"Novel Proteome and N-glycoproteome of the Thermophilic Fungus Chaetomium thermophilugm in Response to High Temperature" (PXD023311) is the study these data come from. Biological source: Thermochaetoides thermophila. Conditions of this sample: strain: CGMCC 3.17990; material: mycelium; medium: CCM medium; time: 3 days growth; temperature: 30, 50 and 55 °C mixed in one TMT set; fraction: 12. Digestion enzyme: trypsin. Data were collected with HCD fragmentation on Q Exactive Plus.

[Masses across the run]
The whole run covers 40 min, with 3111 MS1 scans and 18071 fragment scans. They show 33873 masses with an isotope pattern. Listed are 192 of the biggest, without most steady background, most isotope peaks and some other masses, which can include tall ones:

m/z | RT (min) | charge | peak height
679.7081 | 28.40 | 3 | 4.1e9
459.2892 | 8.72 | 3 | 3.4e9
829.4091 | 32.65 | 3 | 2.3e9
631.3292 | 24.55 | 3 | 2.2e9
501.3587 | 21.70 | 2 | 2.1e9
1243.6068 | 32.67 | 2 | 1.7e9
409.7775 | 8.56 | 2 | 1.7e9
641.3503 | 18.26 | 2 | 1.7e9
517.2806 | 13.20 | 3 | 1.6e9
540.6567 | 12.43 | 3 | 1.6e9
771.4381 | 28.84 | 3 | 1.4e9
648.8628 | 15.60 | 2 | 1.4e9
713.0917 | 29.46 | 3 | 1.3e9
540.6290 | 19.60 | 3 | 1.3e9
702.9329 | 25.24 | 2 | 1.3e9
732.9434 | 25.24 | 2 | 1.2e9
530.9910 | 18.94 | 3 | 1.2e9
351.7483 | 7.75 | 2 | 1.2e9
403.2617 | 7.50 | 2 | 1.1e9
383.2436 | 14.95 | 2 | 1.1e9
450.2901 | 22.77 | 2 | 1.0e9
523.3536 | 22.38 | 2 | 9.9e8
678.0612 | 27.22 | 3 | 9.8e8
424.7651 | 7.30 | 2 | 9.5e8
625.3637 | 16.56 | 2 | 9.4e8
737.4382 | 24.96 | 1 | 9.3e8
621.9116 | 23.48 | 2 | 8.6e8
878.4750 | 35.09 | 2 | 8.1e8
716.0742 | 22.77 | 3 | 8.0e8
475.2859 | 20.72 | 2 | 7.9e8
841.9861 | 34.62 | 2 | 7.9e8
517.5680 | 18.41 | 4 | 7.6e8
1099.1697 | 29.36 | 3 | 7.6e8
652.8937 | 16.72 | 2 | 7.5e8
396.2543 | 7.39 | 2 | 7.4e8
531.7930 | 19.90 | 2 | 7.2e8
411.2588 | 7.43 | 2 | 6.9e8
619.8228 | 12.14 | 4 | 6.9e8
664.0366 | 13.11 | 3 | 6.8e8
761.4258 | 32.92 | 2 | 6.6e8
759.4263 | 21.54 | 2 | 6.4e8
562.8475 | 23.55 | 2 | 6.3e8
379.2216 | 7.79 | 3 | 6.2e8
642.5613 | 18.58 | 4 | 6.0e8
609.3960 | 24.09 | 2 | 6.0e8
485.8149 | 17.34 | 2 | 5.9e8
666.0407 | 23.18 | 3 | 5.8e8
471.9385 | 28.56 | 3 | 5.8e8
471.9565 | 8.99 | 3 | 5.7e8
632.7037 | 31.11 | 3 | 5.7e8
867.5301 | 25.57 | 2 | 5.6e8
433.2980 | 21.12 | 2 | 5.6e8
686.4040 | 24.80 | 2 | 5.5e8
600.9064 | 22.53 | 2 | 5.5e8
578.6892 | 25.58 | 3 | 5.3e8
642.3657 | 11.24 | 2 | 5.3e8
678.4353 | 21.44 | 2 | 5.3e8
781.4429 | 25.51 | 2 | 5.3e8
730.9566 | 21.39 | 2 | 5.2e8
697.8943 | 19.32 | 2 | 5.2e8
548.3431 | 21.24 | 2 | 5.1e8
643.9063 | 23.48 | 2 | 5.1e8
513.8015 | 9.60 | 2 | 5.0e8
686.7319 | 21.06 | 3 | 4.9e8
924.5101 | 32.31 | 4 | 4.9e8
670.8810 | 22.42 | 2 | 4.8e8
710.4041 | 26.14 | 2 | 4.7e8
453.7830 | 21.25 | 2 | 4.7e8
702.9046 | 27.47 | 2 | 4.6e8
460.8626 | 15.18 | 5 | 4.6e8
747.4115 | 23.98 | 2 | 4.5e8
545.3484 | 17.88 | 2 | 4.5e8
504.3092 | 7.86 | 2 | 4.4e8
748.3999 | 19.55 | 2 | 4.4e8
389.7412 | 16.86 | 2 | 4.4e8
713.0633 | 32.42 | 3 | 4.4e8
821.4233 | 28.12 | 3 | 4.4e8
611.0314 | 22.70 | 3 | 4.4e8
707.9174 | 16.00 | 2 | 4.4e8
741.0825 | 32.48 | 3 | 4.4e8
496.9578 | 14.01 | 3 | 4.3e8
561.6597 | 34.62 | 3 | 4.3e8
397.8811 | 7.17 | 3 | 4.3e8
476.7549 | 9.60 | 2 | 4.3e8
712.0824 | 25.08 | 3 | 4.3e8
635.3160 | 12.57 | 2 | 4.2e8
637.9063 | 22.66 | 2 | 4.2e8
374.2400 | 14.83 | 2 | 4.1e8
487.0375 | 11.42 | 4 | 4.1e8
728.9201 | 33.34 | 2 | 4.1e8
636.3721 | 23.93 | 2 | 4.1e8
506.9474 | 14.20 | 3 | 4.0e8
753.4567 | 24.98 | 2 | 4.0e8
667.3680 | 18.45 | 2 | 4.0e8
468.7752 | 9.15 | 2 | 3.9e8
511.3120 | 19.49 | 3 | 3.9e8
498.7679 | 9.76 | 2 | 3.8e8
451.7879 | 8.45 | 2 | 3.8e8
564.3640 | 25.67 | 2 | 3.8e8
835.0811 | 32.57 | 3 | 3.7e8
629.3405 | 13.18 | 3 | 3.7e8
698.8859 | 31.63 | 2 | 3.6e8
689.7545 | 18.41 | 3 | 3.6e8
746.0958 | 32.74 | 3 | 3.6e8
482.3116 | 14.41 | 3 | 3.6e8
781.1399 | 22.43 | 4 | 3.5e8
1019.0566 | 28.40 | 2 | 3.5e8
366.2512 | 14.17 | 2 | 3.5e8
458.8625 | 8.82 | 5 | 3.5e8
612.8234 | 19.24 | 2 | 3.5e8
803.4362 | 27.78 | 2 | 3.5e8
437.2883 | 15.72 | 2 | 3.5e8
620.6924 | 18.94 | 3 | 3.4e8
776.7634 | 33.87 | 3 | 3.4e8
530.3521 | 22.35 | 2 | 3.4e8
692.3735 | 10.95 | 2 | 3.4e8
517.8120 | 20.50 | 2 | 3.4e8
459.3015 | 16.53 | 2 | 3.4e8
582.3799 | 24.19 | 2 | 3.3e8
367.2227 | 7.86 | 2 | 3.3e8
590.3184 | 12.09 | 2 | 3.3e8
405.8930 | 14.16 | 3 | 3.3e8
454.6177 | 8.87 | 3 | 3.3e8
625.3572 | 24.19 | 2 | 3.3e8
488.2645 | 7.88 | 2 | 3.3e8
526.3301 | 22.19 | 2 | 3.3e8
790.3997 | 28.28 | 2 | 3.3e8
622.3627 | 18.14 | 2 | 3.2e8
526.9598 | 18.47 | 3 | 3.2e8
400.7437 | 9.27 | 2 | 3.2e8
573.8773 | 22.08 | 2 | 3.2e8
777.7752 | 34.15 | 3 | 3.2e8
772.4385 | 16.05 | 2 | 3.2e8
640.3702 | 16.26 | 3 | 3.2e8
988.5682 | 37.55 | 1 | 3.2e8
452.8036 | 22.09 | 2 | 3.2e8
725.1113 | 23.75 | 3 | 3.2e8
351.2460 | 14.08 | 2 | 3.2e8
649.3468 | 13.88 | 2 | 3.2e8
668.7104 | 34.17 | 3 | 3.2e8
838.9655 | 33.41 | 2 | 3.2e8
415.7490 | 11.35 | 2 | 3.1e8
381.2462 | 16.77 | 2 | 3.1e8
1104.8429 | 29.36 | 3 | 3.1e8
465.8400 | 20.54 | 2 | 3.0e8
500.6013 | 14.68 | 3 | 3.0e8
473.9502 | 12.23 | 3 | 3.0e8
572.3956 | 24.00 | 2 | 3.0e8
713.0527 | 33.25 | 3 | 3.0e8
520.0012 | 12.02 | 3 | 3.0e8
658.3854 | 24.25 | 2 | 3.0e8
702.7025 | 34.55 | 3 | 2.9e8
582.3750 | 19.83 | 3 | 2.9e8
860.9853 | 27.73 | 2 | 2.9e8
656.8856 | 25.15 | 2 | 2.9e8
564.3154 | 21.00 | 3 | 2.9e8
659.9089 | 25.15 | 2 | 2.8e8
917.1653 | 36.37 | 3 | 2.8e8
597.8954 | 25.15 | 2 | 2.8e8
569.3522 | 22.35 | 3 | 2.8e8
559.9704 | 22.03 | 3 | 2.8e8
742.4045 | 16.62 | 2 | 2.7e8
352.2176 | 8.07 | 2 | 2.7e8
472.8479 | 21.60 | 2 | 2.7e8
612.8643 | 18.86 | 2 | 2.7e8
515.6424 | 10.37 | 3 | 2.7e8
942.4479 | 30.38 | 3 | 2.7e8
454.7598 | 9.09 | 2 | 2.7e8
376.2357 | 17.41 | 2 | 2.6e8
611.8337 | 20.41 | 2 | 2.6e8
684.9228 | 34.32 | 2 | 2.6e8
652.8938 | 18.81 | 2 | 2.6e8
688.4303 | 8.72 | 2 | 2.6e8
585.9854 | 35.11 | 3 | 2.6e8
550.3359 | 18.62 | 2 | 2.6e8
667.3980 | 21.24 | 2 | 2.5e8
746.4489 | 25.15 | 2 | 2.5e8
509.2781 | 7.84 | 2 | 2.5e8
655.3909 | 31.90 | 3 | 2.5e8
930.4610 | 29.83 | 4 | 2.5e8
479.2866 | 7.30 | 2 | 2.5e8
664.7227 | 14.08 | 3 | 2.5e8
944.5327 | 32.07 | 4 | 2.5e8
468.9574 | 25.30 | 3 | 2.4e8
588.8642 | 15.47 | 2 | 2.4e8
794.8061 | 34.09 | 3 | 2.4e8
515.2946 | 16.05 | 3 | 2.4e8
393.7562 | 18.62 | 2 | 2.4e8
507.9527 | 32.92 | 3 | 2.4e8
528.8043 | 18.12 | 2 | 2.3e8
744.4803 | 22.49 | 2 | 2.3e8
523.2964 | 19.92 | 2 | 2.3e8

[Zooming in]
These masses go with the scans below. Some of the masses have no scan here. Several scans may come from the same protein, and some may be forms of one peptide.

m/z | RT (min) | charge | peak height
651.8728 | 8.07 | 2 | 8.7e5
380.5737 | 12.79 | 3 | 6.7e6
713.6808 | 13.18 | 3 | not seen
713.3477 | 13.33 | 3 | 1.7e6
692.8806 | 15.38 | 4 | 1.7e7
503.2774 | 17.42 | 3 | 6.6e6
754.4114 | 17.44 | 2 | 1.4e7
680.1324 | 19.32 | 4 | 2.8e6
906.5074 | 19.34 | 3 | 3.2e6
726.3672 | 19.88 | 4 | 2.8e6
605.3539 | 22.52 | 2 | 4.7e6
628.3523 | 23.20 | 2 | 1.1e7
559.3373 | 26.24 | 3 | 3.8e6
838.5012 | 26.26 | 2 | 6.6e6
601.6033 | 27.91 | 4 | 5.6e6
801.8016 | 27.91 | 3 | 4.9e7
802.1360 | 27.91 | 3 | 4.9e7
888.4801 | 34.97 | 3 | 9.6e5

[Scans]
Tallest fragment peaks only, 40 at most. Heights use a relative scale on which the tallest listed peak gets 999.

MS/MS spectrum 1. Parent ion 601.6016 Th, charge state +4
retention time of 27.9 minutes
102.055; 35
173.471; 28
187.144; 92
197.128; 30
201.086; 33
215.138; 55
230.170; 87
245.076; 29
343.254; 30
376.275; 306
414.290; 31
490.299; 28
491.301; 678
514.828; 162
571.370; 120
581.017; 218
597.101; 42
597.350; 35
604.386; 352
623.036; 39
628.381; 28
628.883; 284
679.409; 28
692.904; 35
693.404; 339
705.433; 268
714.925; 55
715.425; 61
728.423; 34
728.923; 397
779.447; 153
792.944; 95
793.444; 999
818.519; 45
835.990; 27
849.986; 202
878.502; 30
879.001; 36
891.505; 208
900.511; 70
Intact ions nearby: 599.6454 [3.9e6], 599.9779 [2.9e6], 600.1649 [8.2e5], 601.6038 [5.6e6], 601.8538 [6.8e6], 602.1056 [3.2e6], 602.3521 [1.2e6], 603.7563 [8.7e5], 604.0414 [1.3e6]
Assigned peaks: 102.06 E immonium, 187.14 LT-CO internal, 197.13 LT-H2O internal, 201.09 EA internal, 215.14 LT internal, 230.17 intact tag, 245.08 DE internal, 343.25 b1+, 376.28 y1+, 414.29 b2+, 491.30 y2+, 514.83 b5++, 571.37 b6++, 597.10 prec-H2O++++, 597.35 prec-NH3++++, 604.39 y3+, 628.88 b7++, 693.40 b8++, 705.43 y4+, 728.92 b9++, 793.44 b10++, 818.52 y5+, 849.99 b11++, 891.51 b12-H2O++, 900.51 b12++
Best candidate: (+229.16)-LAQEK(+229.16)LDEAELTLDK(+229.16)
Probability: 99%

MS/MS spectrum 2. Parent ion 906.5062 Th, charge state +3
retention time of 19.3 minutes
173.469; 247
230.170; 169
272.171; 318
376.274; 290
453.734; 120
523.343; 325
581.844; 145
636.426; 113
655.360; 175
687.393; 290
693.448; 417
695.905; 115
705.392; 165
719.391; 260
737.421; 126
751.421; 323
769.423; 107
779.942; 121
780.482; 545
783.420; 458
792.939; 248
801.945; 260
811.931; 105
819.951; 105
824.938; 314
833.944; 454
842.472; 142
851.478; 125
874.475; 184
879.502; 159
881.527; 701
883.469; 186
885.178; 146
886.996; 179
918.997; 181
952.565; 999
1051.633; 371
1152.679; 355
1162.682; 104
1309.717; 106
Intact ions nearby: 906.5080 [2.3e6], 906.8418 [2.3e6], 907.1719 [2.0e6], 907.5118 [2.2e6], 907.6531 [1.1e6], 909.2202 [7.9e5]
Assigned peaks: 230.17 intact tag, 376.27 y1+, 523.34 y2+, 581.84 b8++, 636.43 y3+, 655.36 b9++, 693.45 y4+, 719.39 b10++, 780.48 y5+, 783.42 b11++, 824.94 b12-H2O++, 833.94 b12++, 874.48 b13-H2O++, 881.53 y6+, 883.47 b13++, 885.18 prec-CH4SO+++, 919.00 b14++, 952.57 y7+, 1051.63 y8+, 1152.68 y9+, 1162.68 b8+, 1309.72 b9+
Best candidate: (+229.16)-K(+229.16)GVSSTSGM(+15.99)QQTVATSGLFK(+229.16)
Probability: 99%

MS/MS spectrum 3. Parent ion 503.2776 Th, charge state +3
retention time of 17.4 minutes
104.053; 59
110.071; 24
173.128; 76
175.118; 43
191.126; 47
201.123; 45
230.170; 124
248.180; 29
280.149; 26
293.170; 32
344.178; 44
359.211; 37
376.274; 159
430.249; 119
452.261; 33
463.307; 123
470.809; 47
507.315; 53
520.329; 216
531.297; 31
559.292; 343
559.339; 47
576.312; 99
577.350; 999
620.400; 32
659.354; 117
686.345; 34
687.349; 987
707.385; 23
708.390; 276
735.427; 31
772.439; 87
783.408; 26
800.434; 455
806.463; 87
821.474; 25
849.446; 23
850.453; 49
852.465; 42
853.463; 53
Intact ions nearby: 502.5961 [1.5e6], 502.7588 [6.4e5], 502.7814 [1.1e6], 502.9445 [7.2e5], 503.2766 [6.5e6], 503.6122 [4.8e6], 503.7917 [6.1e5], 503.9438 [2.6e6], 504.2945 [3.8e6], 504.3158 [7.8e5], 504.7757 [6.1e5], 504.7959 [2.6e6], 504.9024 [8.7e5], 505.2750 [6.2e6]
Assigned peaks: 104.05 M immonium, 230.17 intact tag, 359.21 b1+, 376.27 y1+, 430.25 b2+, 463.31 y2+, 520.33 y3+, 531.30 a3+, 559.29 b3+, 559.34 y4-H2O+, 577.35 y4+, 659.35 a4+, 687.35 b4+, 708.39 y5+, 772.44 a5+, 783.41 b5-NH3+, 800.43 b5+, 821.47 y6+
Best candidate: (+229.16)-EAEQLMGGSK(+229.16)
Probability: 99%

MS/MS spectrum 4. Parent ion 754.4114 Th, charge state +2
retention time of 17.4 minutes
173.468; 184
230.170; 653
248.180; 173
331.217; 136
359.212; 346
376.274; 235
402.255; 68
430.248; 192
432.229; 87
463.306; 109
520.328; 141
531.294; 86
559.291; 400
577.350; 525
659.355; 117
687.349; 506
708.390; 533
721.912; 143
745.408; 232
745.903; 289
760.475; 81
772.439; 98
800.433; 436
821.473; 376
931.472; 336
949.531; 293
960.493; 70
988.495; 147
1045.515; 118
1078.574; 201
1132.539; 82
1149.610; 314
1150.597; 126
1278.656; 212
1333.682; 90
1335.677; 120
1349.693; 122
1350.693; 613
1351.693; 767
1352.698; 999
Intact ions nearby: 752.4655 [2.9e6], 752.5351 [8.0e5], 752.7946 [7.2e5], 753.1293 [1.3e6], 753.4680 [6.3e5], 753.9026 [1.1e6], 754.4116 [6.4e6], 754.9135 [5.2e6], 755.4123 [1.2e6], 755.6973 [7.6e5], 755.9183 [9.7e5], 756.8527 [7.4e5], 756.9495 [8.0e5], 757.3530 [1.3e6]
The same neutral mass as scan 3, in a different charge state and at about the same time. Recurring here: that scan's b4+, b5+, y1+, y2+, y3+, y4+, y5+ and y6+.
Assigned peaks: 230.17 intact tag, 331.22 a1+, 359.21 b1+, 376.27 y1+, 402.26 a2+, 430.25 b2+, 463.31 y2+, 520.33 y3+, 531.29 a3+, 559.29 b3+, 577.35 y4+, 659.36 a4+, 687.35 b4+, 708.39 y5+, 745.41 prec-H2O++, 745.90 prec-NH3++, 772.44 a5+, 800.43 b5+, 821.47 y6+, 931.47 b6+, 949.53 y7+, 960.49 a7+, 988.50 b7+, 1045.52 b8+, 1078.57 y8+, 1132.54 b9+, 1149.61 y9+
Best candidate: (+229.16)-EAEQLMGGSK(+229.16)
Probability: 99%

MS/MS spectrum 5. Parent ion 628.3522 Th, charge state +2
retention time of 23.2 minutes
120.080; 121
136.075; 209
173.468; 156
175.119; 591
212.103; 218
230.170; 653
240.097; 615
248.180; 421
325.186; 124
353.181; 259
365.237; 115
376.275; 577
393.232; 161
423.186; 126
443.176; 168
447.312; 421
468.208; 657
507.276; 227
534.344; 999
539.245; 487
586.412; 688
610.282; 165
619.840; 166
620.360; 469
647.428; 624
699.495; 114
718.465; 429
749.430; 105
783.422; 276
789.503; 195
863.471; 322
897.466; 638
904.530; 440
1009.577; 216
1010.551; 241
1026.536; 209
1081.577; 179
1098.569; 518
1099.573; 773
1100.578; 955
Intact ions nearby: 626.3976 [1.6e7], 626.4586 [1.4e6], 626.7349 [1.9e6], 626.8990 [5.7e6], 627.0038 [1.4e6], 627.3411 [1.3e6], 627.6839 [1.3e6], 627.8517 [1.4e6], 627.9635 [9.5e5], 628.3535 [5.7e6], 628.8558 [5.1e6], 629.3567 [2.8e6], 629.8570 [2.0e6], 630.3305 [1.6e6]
Assigned peaks: 136.08 Y immonium, 175.12 y1+, 230.17 intact tag, 365.24 a1+, 393.23 b1+, 507.28 b2+, 619.84 prec-NH3++, 620.36 b3+, 749.43 y6+, 783.42 b4+, 863.47 y7+, 897.47 b5+, 1010.55 b6+, 1081.58 b7+
Best candidate: (+229.16)-YNLYNLAR
Probability: 99%

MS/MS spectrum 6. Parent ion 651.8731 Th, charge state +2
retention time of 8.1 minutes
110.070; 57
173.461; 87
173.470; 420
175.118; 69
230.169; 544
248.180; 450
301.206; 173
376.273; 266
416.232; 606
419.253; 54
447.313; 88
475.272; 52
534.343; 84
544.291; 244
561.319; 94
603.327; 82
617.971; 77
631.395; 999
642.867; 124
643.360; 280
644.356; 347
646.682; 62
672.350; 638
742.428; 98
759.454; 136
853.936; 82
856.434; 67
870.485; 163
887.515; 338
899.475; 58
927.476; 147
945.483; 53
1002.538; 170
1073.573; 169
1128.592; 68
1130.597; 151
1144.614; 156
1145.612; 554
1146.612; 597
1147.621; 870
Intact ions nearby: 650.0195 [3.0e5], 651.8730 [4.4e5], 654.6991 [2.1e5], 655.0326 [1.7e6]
Assigned peaks: 230.17 intact tag, 301.21 b1+, 376.27 y1+, 416.23 b2+, 447.31 y2+, 534.34 y3+, 544.29 b3+, 631.40 y4+, 642.87 prec-H2O++, 643.36 prec-NH3++, 644.36 a4+, 672.35 b4+, 742.43 y5-NH3+, 759.45 y5+, 856.43 b6+, 870.49 y6-NH3+, 887.52 y6+, 899.48 a7+, 927.48 b7+, 1002.54 y7+
Best candidate: (+229.16)-ADQQPSAK(+229.16)
Probability: 99%

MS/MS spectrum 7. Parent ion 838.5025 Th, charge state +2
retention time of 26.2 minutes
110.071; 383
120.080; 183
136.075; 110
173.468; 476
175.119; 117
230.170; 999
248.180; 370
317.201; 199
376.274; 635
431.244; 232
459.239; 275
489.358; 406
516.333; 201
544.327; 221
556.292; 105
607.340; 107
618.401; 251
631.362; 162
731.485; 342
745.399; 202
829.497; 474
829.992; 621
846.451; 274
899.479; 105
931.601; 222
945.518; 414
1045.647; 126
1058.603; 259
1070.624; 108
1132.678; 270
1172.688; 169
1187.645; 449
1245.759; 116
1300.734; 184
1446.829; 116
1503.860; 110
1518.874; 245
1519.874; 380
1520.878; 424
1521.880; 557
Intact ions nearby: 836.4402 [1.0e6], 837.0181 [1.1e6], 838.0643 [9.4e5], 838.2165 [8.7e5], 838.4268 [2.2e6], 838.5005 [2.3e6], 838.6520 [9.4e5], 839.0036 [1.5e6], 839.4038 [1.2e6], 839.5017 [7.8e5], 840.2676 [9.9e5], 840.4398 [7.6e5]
Assigned peaks: 230.17 intact tag, 317.20 b1+, 376.27 y1+, 431.24 b2+, 489.36 y2+, 516.33 a3+, 544.33 b3+, 618.40 y3+, 631.36 b4+, 731.49 y4+, 745.40 b5+, 829.50 prec-H2O++, 829.99 prec-NH3++, 846.45 b6+, 931.60 y6+, 945.52 b7+, 1045.65 y7+, 1058.60 b8+, 1132.68 y8+, 1187.65 b9+, 1245.76 y9+, 1300.73 b10+
Best candidate: (+229.16)-SNLSNTVLELK(+229.16)
Probability: 99%

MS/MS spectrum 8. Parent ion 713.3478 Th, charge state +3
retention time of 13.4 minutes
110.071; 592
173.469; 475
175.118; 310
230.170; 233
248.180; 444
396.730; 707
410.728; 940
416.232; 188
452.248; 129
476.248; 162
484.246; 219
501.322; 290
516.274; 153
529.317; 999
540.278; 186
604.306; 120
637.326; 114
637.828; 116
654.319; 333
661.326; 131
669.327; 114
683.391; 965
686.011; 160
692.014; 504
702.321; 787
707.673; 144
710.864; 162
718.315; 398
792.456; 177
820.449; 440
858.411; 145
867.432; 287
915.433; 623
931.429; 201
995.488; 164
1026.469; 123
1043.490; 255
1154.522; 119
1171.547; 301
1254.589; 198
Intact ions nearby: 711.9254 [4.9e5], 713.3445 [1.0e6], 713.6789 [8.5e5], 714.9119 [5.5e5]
Assigned peaks: 110.07 H immonium, 175.12 y1+, 230.17 intact tag, 410.73 b6++, 416.23 b2+, 484.25 b7++, 501.32 a3+, 529.32 b3+, 669.33 b11++, 683.39 b5+, 692.01 prec-CH4SO+++, 702.32 y6+, 707.67 prec-NH3+++, 792.46 a6+, 820.45 b6+, 858.41 y8+, 915.43 y9+, 1026.47 y10-NH3+, 1043.49 y10+, 1154.52 y11-NH3+, 1171.55 y11+, 1254.59 y12-CH4SO+
Best candidate: (+229.16)-EGIPGHM(+15.99)QQGGVPSPMDR
Probability: 99%

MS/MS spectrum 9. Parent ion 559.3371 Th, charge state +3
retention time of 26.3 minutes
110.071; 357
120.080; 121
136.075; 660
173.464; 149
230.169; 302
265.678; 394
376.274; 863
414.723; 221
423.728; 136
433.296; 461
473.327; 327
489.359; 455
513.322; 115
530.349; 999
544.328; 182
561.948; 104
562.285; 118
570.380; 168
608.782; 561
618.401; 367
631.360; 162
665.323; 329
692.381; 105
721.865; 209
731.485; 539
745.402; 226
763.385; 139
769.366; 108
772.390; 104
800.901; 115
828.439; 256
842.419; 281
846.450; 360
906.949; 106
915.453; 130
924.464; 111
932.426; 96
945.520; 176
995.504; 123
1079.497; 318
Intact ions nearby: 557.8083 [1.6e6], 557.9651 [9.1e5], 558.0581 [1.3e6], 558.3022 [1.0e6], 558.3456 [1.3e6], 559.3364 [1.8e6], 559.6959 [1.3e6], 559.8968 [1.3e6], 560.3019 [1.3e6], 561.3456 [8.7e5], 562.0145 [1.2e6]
Same neutral mass as scan 7, in a different charge state and at about the same time. Shared peaks include that scan's b4+, b5+, b6+, b7+, y1+, y2+, y3+ and y4+.
Assigned peaks: 230.17 intact tag, 376.27 y1+, 489.36 y2+, 544.33 b3+, 618.40 y3+, 631.36 b4+, 731.49 y4+, 745.40 b5+, 828.44 b6-H2O+, 846.45 b6+, 945.52 b7+
Best candidate: (+229.16)-SNLSNTVLELK(+229.16)
Probability: 99%

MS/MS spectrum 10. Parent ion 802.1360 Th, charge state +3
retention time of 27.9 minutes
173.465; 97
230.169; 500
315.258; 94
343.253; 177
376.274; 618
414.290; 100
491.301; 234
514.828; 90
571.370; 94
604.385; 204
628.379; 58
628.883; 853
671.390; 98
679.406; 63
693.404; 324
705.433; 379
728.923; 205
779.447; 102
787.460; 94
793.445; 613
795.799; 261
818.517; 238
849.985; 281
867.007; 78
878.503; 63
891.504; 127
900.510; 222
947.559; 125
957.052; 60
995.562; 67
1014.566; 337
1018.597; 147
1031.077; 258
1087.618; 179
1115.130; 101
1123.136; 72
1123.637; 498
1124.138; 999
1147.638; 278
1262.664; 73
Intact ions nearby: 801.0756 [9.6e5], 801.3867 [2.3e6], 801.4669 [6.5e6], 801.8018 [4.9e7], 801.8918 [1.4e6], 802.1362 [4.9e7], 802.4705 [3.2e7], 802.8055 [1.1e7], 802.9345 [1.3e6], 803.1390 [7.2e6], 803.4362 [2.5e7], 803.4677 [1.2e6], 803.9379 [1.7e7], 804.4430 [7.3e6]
Assigned peaks: 230.17 intact tag, 315.26 a1+, 343.25 b1+, 376.27 y1+, 414.29 b2+, 491.30 y2+, 514.83 b5++, 571.37 b6++, 604.39 y3+, 628.88 b7++, 671.39 b4+, 693.40 b8++, 705.43 y4+, 728.92 b9++, 793.45 b10++, 795.80 prec-H2O+++, 818.52 y5+, 849.99 b11++, 867.01 y11++, 891.50 b12-H2O++, 900.51 b12++, 947.56 y6+, 957.05 b13++, 995.56 y13++, 1014.57 b14++, 1018.60 y7+, 1031.08 y14++, 1147.64 y8+, 1262.66 y9+
Best candidate: (+229.16)-LAQEK(+229.16)LDEAELTLDK(+229.16) isolated at M+1
Probability: 99%

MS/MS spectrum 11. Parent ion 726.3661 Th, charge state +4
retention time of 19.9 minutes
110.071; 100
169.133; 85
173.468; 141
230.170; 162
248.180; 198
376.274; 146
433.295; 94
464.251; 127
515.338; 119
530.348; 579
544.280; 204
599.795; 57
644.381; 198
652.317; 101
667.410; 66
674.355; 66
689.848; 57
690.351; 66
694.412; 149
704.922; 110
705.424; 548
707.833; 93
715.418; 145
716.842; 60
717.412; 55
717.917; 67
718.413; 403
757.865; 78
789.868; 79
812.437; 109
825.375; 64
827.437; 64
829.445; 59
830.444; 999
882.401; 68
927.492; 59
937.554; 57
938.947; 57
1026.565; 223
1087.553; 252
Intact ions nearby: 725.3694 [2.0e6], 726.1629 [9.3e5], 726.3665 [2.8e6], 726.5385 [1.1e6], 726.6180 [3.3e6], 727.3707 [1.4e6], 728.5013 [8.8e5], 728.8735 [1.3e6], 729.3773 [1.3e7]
Assigned peaks: 110.07 H immonium, 230.17 intact tag, 376.27 y1+, 433.30 y2+, 515.34 b3+, 530.35 y3+, 544.28 y7++, 599.80 y8-H2O++, 644.38 b4+, 652.32 y9++, 667.41 y4+, 707.83 y10-NH3++, 715.42 b5+, 757.87 y11-CH4SO++, 789.87 y11++, 812.44 b6-H2O+, 825.38 y12++, 827.44 y5+, 830.44 b6+, 882.40 y13++, 927.49 b7+, 938.95 y14++, 1026.57 b8+, 1087.55 y7+
Best candidate: (+229.16)-ATIEADPVLNAM(+15.99)QSEPYC(+57.02)HPGK(+229.16)
Probability: 99%

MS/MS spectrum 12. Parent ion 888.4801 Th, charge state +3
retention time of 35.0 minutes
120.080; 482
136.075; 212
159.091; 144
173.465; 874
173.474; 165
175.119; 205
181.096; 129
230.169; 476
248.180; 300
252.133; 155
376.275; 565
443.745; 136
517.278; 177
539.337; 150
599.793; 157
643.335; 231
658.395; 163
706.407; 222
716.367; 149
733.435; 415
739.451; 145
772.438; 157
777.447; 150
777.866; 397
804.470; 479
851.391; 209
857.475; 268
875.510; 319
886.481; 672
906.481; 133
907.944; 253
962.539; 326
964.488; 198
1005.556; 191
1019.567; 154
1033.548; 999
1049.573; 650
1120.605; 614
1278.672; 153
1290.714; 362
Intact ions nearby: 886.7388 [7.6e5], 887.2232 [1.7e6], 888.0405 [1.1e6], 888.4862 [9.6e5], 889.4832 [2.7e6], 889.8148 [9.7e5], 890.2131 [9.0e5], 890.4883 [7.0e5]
Assigned peaks: 120.08 F immonium, 175.12 y1+, 230.17 intact tag, 658.40 b4+, 733.44 y7+, 772.44 b5+, 804.47 y8+, 875.51 y9+, 886.48 b6+, 962.54 y10+, 1005.56 a7+, 1033.55 b7+, 1049.57 y11+, 1120.61 y12+, 1290.71 y14+
Best candidate: (+229.16)-IVSENNFPTAAGLASSAAGFAALVR
Probability: 99%

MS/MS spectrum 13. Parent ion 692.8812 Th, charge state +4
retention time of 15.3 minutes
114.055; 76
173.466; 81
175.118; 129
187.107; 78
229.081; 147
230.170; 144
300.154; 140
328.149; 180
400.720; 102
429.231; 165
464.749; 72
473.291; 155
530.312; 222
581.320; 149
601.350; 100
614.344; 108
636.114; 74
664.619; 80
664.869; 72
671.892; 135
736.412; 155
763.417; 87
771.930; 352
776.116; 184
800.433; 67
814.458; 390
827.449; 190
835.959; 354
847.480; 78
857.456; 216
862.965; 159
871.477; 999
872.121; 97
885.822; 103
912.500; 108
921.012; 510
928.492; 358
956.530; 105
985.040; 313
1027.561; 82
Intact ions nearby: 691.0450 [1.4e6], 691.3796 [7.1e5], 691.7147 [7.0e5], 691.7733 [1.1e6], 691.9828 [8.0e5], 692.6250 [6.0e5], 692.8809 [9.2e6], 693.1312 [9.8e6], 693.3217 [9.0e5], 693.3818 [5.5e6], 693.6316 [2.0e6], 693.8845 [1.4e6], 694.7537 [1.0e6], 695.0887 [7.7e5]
Assigned peaks: 114.06 b1+, 175.12 y1+, 187.11 VS internal, 229.08 b2+, 230.17 intact tag, 300.15 a3+, 328.15 b3+, 400.72 b5++, 429.23 b6++, 464.75 b7++, 473.29 DK(+229.16) internal, 530.31 DK(+229.16)G internal, 581.32 y13+++, 601.35 DK(+229.16)GA internal, 614.34 y14+++, 664.62 y20++++, 664.87 y20++++ 13C, 671.89 y9++, 736.41 y10++, 763.42 y11-NH3++, 771.93 y11++, 776.12 y17+++, 800.43 b5+, 814.46 y18+++, 827.45 y12-NH3++, 835.96 y12++, 847.48 y19+++, 857.46 b6+, 862.97 y13-NH3++, 871.48 y13++, 885.82 y20+++, 912.50 y14-NH3++, 921.01 y14++, 928.49 b7+, 956.53 y15++, 985.04 y16++, 1027.56 b8+
Best candidate: (+42.01)-ADVDK(+229.16)GAVAQAENVSEK(+229.16)PQRR
Probability: 99%

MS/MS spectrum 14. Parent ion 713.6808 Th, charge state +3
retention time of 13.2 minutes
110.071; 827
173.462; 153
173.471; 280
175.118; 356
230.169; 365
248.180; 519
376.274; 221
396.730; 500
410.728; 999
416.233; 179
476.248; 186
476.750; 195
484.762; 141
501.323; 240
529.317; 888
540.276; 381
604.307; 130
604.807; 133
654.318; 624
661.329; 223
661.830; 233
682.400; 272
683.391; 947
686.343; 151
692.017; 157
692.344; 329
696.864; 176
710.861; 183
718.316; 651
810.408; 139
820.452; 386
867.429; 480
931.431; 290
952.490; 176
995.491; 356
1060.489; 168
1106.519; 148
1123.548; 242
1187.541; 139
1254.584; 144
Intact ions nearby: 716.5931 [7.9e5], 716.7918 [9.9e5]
Assigned peaks: 110.07 H immonium, 175.12 y1+, 230.17 intact tag, 410.73 b6++, 416.23 b2+, 476.25 b7++, 476.75 b7++ 13C, 501.32 a3+, 529.32 b3+, 540.28 b8++, 604.31 b9++, 604.81 b9++ 13C, 654.32 y6-CH4SO+, 661.33 b11++, 661.83 b11++ 13C, 683.39 b5+, 692.02 prec-CH4SO+++, 710.86 b12++, 718.32 y6+, 810.41 y8-CH4SO+, 820.45 b6+, 867.43 y9-CH4SO+, 931.43 y9+, 995.49 y10-CH4SO+, 1123.55 y11-CH4SO+, 1187.54 y11+, 1254.58 y12-CH4SO+
Best candidate: (+229.16)-EGIPGHMQQGGVPSPM(+15.99)DR isolated at M+1
Probability: 99%

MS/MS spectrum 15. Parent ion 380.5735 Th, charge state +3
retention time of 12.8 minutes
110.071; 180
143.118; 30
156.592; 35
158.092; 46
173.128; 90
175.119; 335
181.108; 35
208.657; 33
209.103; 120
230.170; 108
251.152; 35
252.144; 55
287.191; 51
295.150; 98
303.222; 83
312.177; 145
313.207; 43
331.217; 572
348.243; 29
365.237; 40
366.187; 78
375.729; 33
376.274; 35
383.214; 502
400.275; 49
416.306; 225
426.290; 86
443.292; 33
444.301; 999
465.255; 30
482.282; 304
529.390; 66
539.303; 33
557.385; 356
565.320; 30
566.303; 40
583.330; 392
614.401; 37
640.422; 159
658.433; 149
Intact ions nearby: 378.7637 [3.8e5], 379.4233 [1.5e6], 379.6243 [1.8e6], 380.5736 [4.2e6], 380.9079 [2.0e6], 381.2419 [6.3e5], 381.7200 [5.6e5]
Assigned peaks: 110.07 H immonium, 156.59 y2++, 158.09 y1-NH3+, 175.12 y1+, 181.11 AH-CO internal, 209.10 AH internal, 230.17 intact tag, 295.15 y2-NH3+, 303.22 a1+, 312.18 y2+, 331.22 b1+, 366.19 y3-NH3+, 383.21 y3+, 416.31 a2+, 426.29 b2-H2O+, 444.30 b2+, 465.26 y4-NH3+, 482.28 y4+, 529.39 a3+, 557.39 b3+, 565.32 y5-H2O+, 566.30 y5-NH3+, 583.33 y5+, 640.42 b4-H2O+, 658.43 b4+
Best candidate: (+229.16)-TIITVAHR
Probability: 99%

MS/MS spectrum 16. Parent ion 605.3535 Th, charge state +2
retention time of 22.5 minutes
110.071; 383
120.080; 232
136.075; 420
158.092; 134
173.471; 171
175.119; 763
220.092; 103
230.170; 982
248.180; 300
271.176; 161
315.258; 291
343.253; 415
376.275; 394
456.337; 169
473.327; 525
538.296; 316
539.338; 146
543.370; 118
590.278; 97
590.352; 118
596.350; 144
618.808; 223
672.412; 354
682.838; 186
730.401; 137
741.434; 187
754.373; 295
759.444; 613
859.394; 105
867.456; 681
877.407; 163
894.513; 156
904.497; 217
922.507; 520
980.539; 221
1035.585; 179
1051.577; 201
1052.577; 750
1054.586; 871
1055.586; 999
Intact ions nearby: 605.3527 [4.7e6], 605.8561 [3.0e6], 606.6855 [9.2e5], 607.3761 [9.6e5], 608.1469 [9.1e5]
Assigned peaks: 136.08 Y immonium, 158.09 y1-NH3+, 175.12 y1+, 230.17 intact tag, 271.18 y2-NH3+, 315.26 a1+, 343.25 b1+, 456.34 b2+, 538.30 y4+, 543.37 b3+, 596.35 prec-H2O++, 672.41 b4+, 741.43 b5-H2O+, 754.37 y6+, 759.44 b5+, 867.46 y7+, 894.51 a6+, 904.50 b6-H2O+, 922.51 b6+, 1035.59 b7+
Best candidate: (+229.16)-IISESYLR
Probability: 99%

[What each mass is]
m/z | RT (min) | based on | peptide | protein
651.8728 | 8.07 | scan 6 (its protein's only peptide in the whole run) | (+229.16)-ADQQPSAK(+229.16) | RNA polymerase I-like protein (G0SHE4) (rests on one peptide)
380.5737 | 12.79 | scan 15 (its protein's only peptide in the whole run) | (+229.16)-TIITVAHR | Putative resistance protein (G0S691) (rests on one peptide)
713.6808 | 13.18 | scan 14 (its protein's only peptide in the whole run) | (+229.16)-EGIPGHMQQGGVPSPM(+15.99)DR isolated at M+1 | ATP-dependent 6-phosphofructokinase (G0S1R4) (rests on one peptide)
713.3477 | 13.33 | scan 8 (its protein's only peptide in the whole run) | (+229.16)-EGIPGHM(+15.99)QQGGVPSPMDR | ATP-dependent 6-phosphofructokinase (G0S1R4) (rests on one peptide)
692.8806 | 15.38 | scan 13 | (+42.01)-ADVDK(+229.16)GAVAQAENVSEK(+229.16)PQRR | Uncharacterized protein (G0RZP6)
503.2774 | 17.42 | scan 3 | (+229.16)-EAEQLMGGSK(+229.16) | Small ribosomal subunit protein uS4m (G0S573)
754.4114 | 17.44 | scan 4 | (+229.16)-EAEQLMGGSK(+229.16) | Small ribosomal subunit protein uS4m (G0S573)
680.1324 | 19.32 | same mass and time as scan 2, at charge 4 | (+229.16)-K(+229.16)GVSSTSGM(+15.99)QQTVATSGLFK(+229.16) | Diphosphomevalonate decarboxylase (G0S3G3)
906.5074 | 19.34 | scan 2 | (+229.16)-K(+229.16)GVSSTSGM(+15.99)QQTVATSGLFK(+229.16) | Diphosphomevalonate decarboxylase (G0S3G3)
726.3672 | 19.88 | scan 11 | (+229.16)-ATIEADPVLNAM(+15.99)QSEPYC(+57.02)HPGK(+229.16) | Uncharacterized protein (G0RZP6)
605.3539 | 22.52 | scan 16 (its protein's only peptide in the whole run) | (+229.16)-IISESYLR | Phosphodiesterase (G0S6J4) (rests on one peptide)
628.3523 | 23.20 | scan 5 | (+229.16)-YNLYNLAR | Small ribosomal subunit protein uS4m (G0S573)
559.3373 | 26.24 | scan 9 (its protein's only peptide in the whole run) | (+229.16)-SNLSNTVLELK(+229.16) | RNA helicase (G0RY84) (rests on one peptide)
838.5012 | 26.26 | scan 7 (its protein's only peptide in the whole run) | (+229.16)-SNLSNTVLELK(+229.16) | RNA helicase (G0RY84) (rests on one peptide)
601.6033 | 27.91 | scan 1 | (+229.16)-LAQEK(+229.16)LDEAELTLDK(+229.16) | Uncharacterized protein (G0RZP6)
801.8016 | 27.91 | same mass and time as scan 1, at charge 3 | (+229.16)-LAQEK(+229.16)LDEAELTLDK(+229.16) | Uncharacterized protein (G0RZP6)
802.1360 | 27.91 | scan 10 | (+229.16)-LAQEK(+229.16)LDEAELTLDK(+229.16) isolated at M+1 | Uncharacterized protein (G0RZP6)
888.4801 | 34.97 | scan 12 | (+229.16)-IVSENNFPTAAGLASSAAGFAALVR | Diphosphomevalonate decarboxylase (G0S3G3)

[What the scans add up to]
- Scans 1, 10, 11 and 13: 3 peptides of Uncharacterized protein (CTHT_0003710, G0RZP6, Chaetomium thermophilum). These scans cover residues 2-22, 59-73 and 267-288 of its 344 residues.
- Scans 2 and 12: 2 peptides of Diphosphomevalonate decarboxylase (CTHT_0020910, G0S3G3, Chaetomium thermophilum). These scans cover residues 110-134 and 208-227 of its 394 residues.
- Scans 3, 4 and 5: 2 peptides of Small ribosomal subunit protein uS4m (CTHT_0032490, G0S573, Chaetomium thermophilum). These scans cover residues 24-31 and 199-208 of its 481 residues.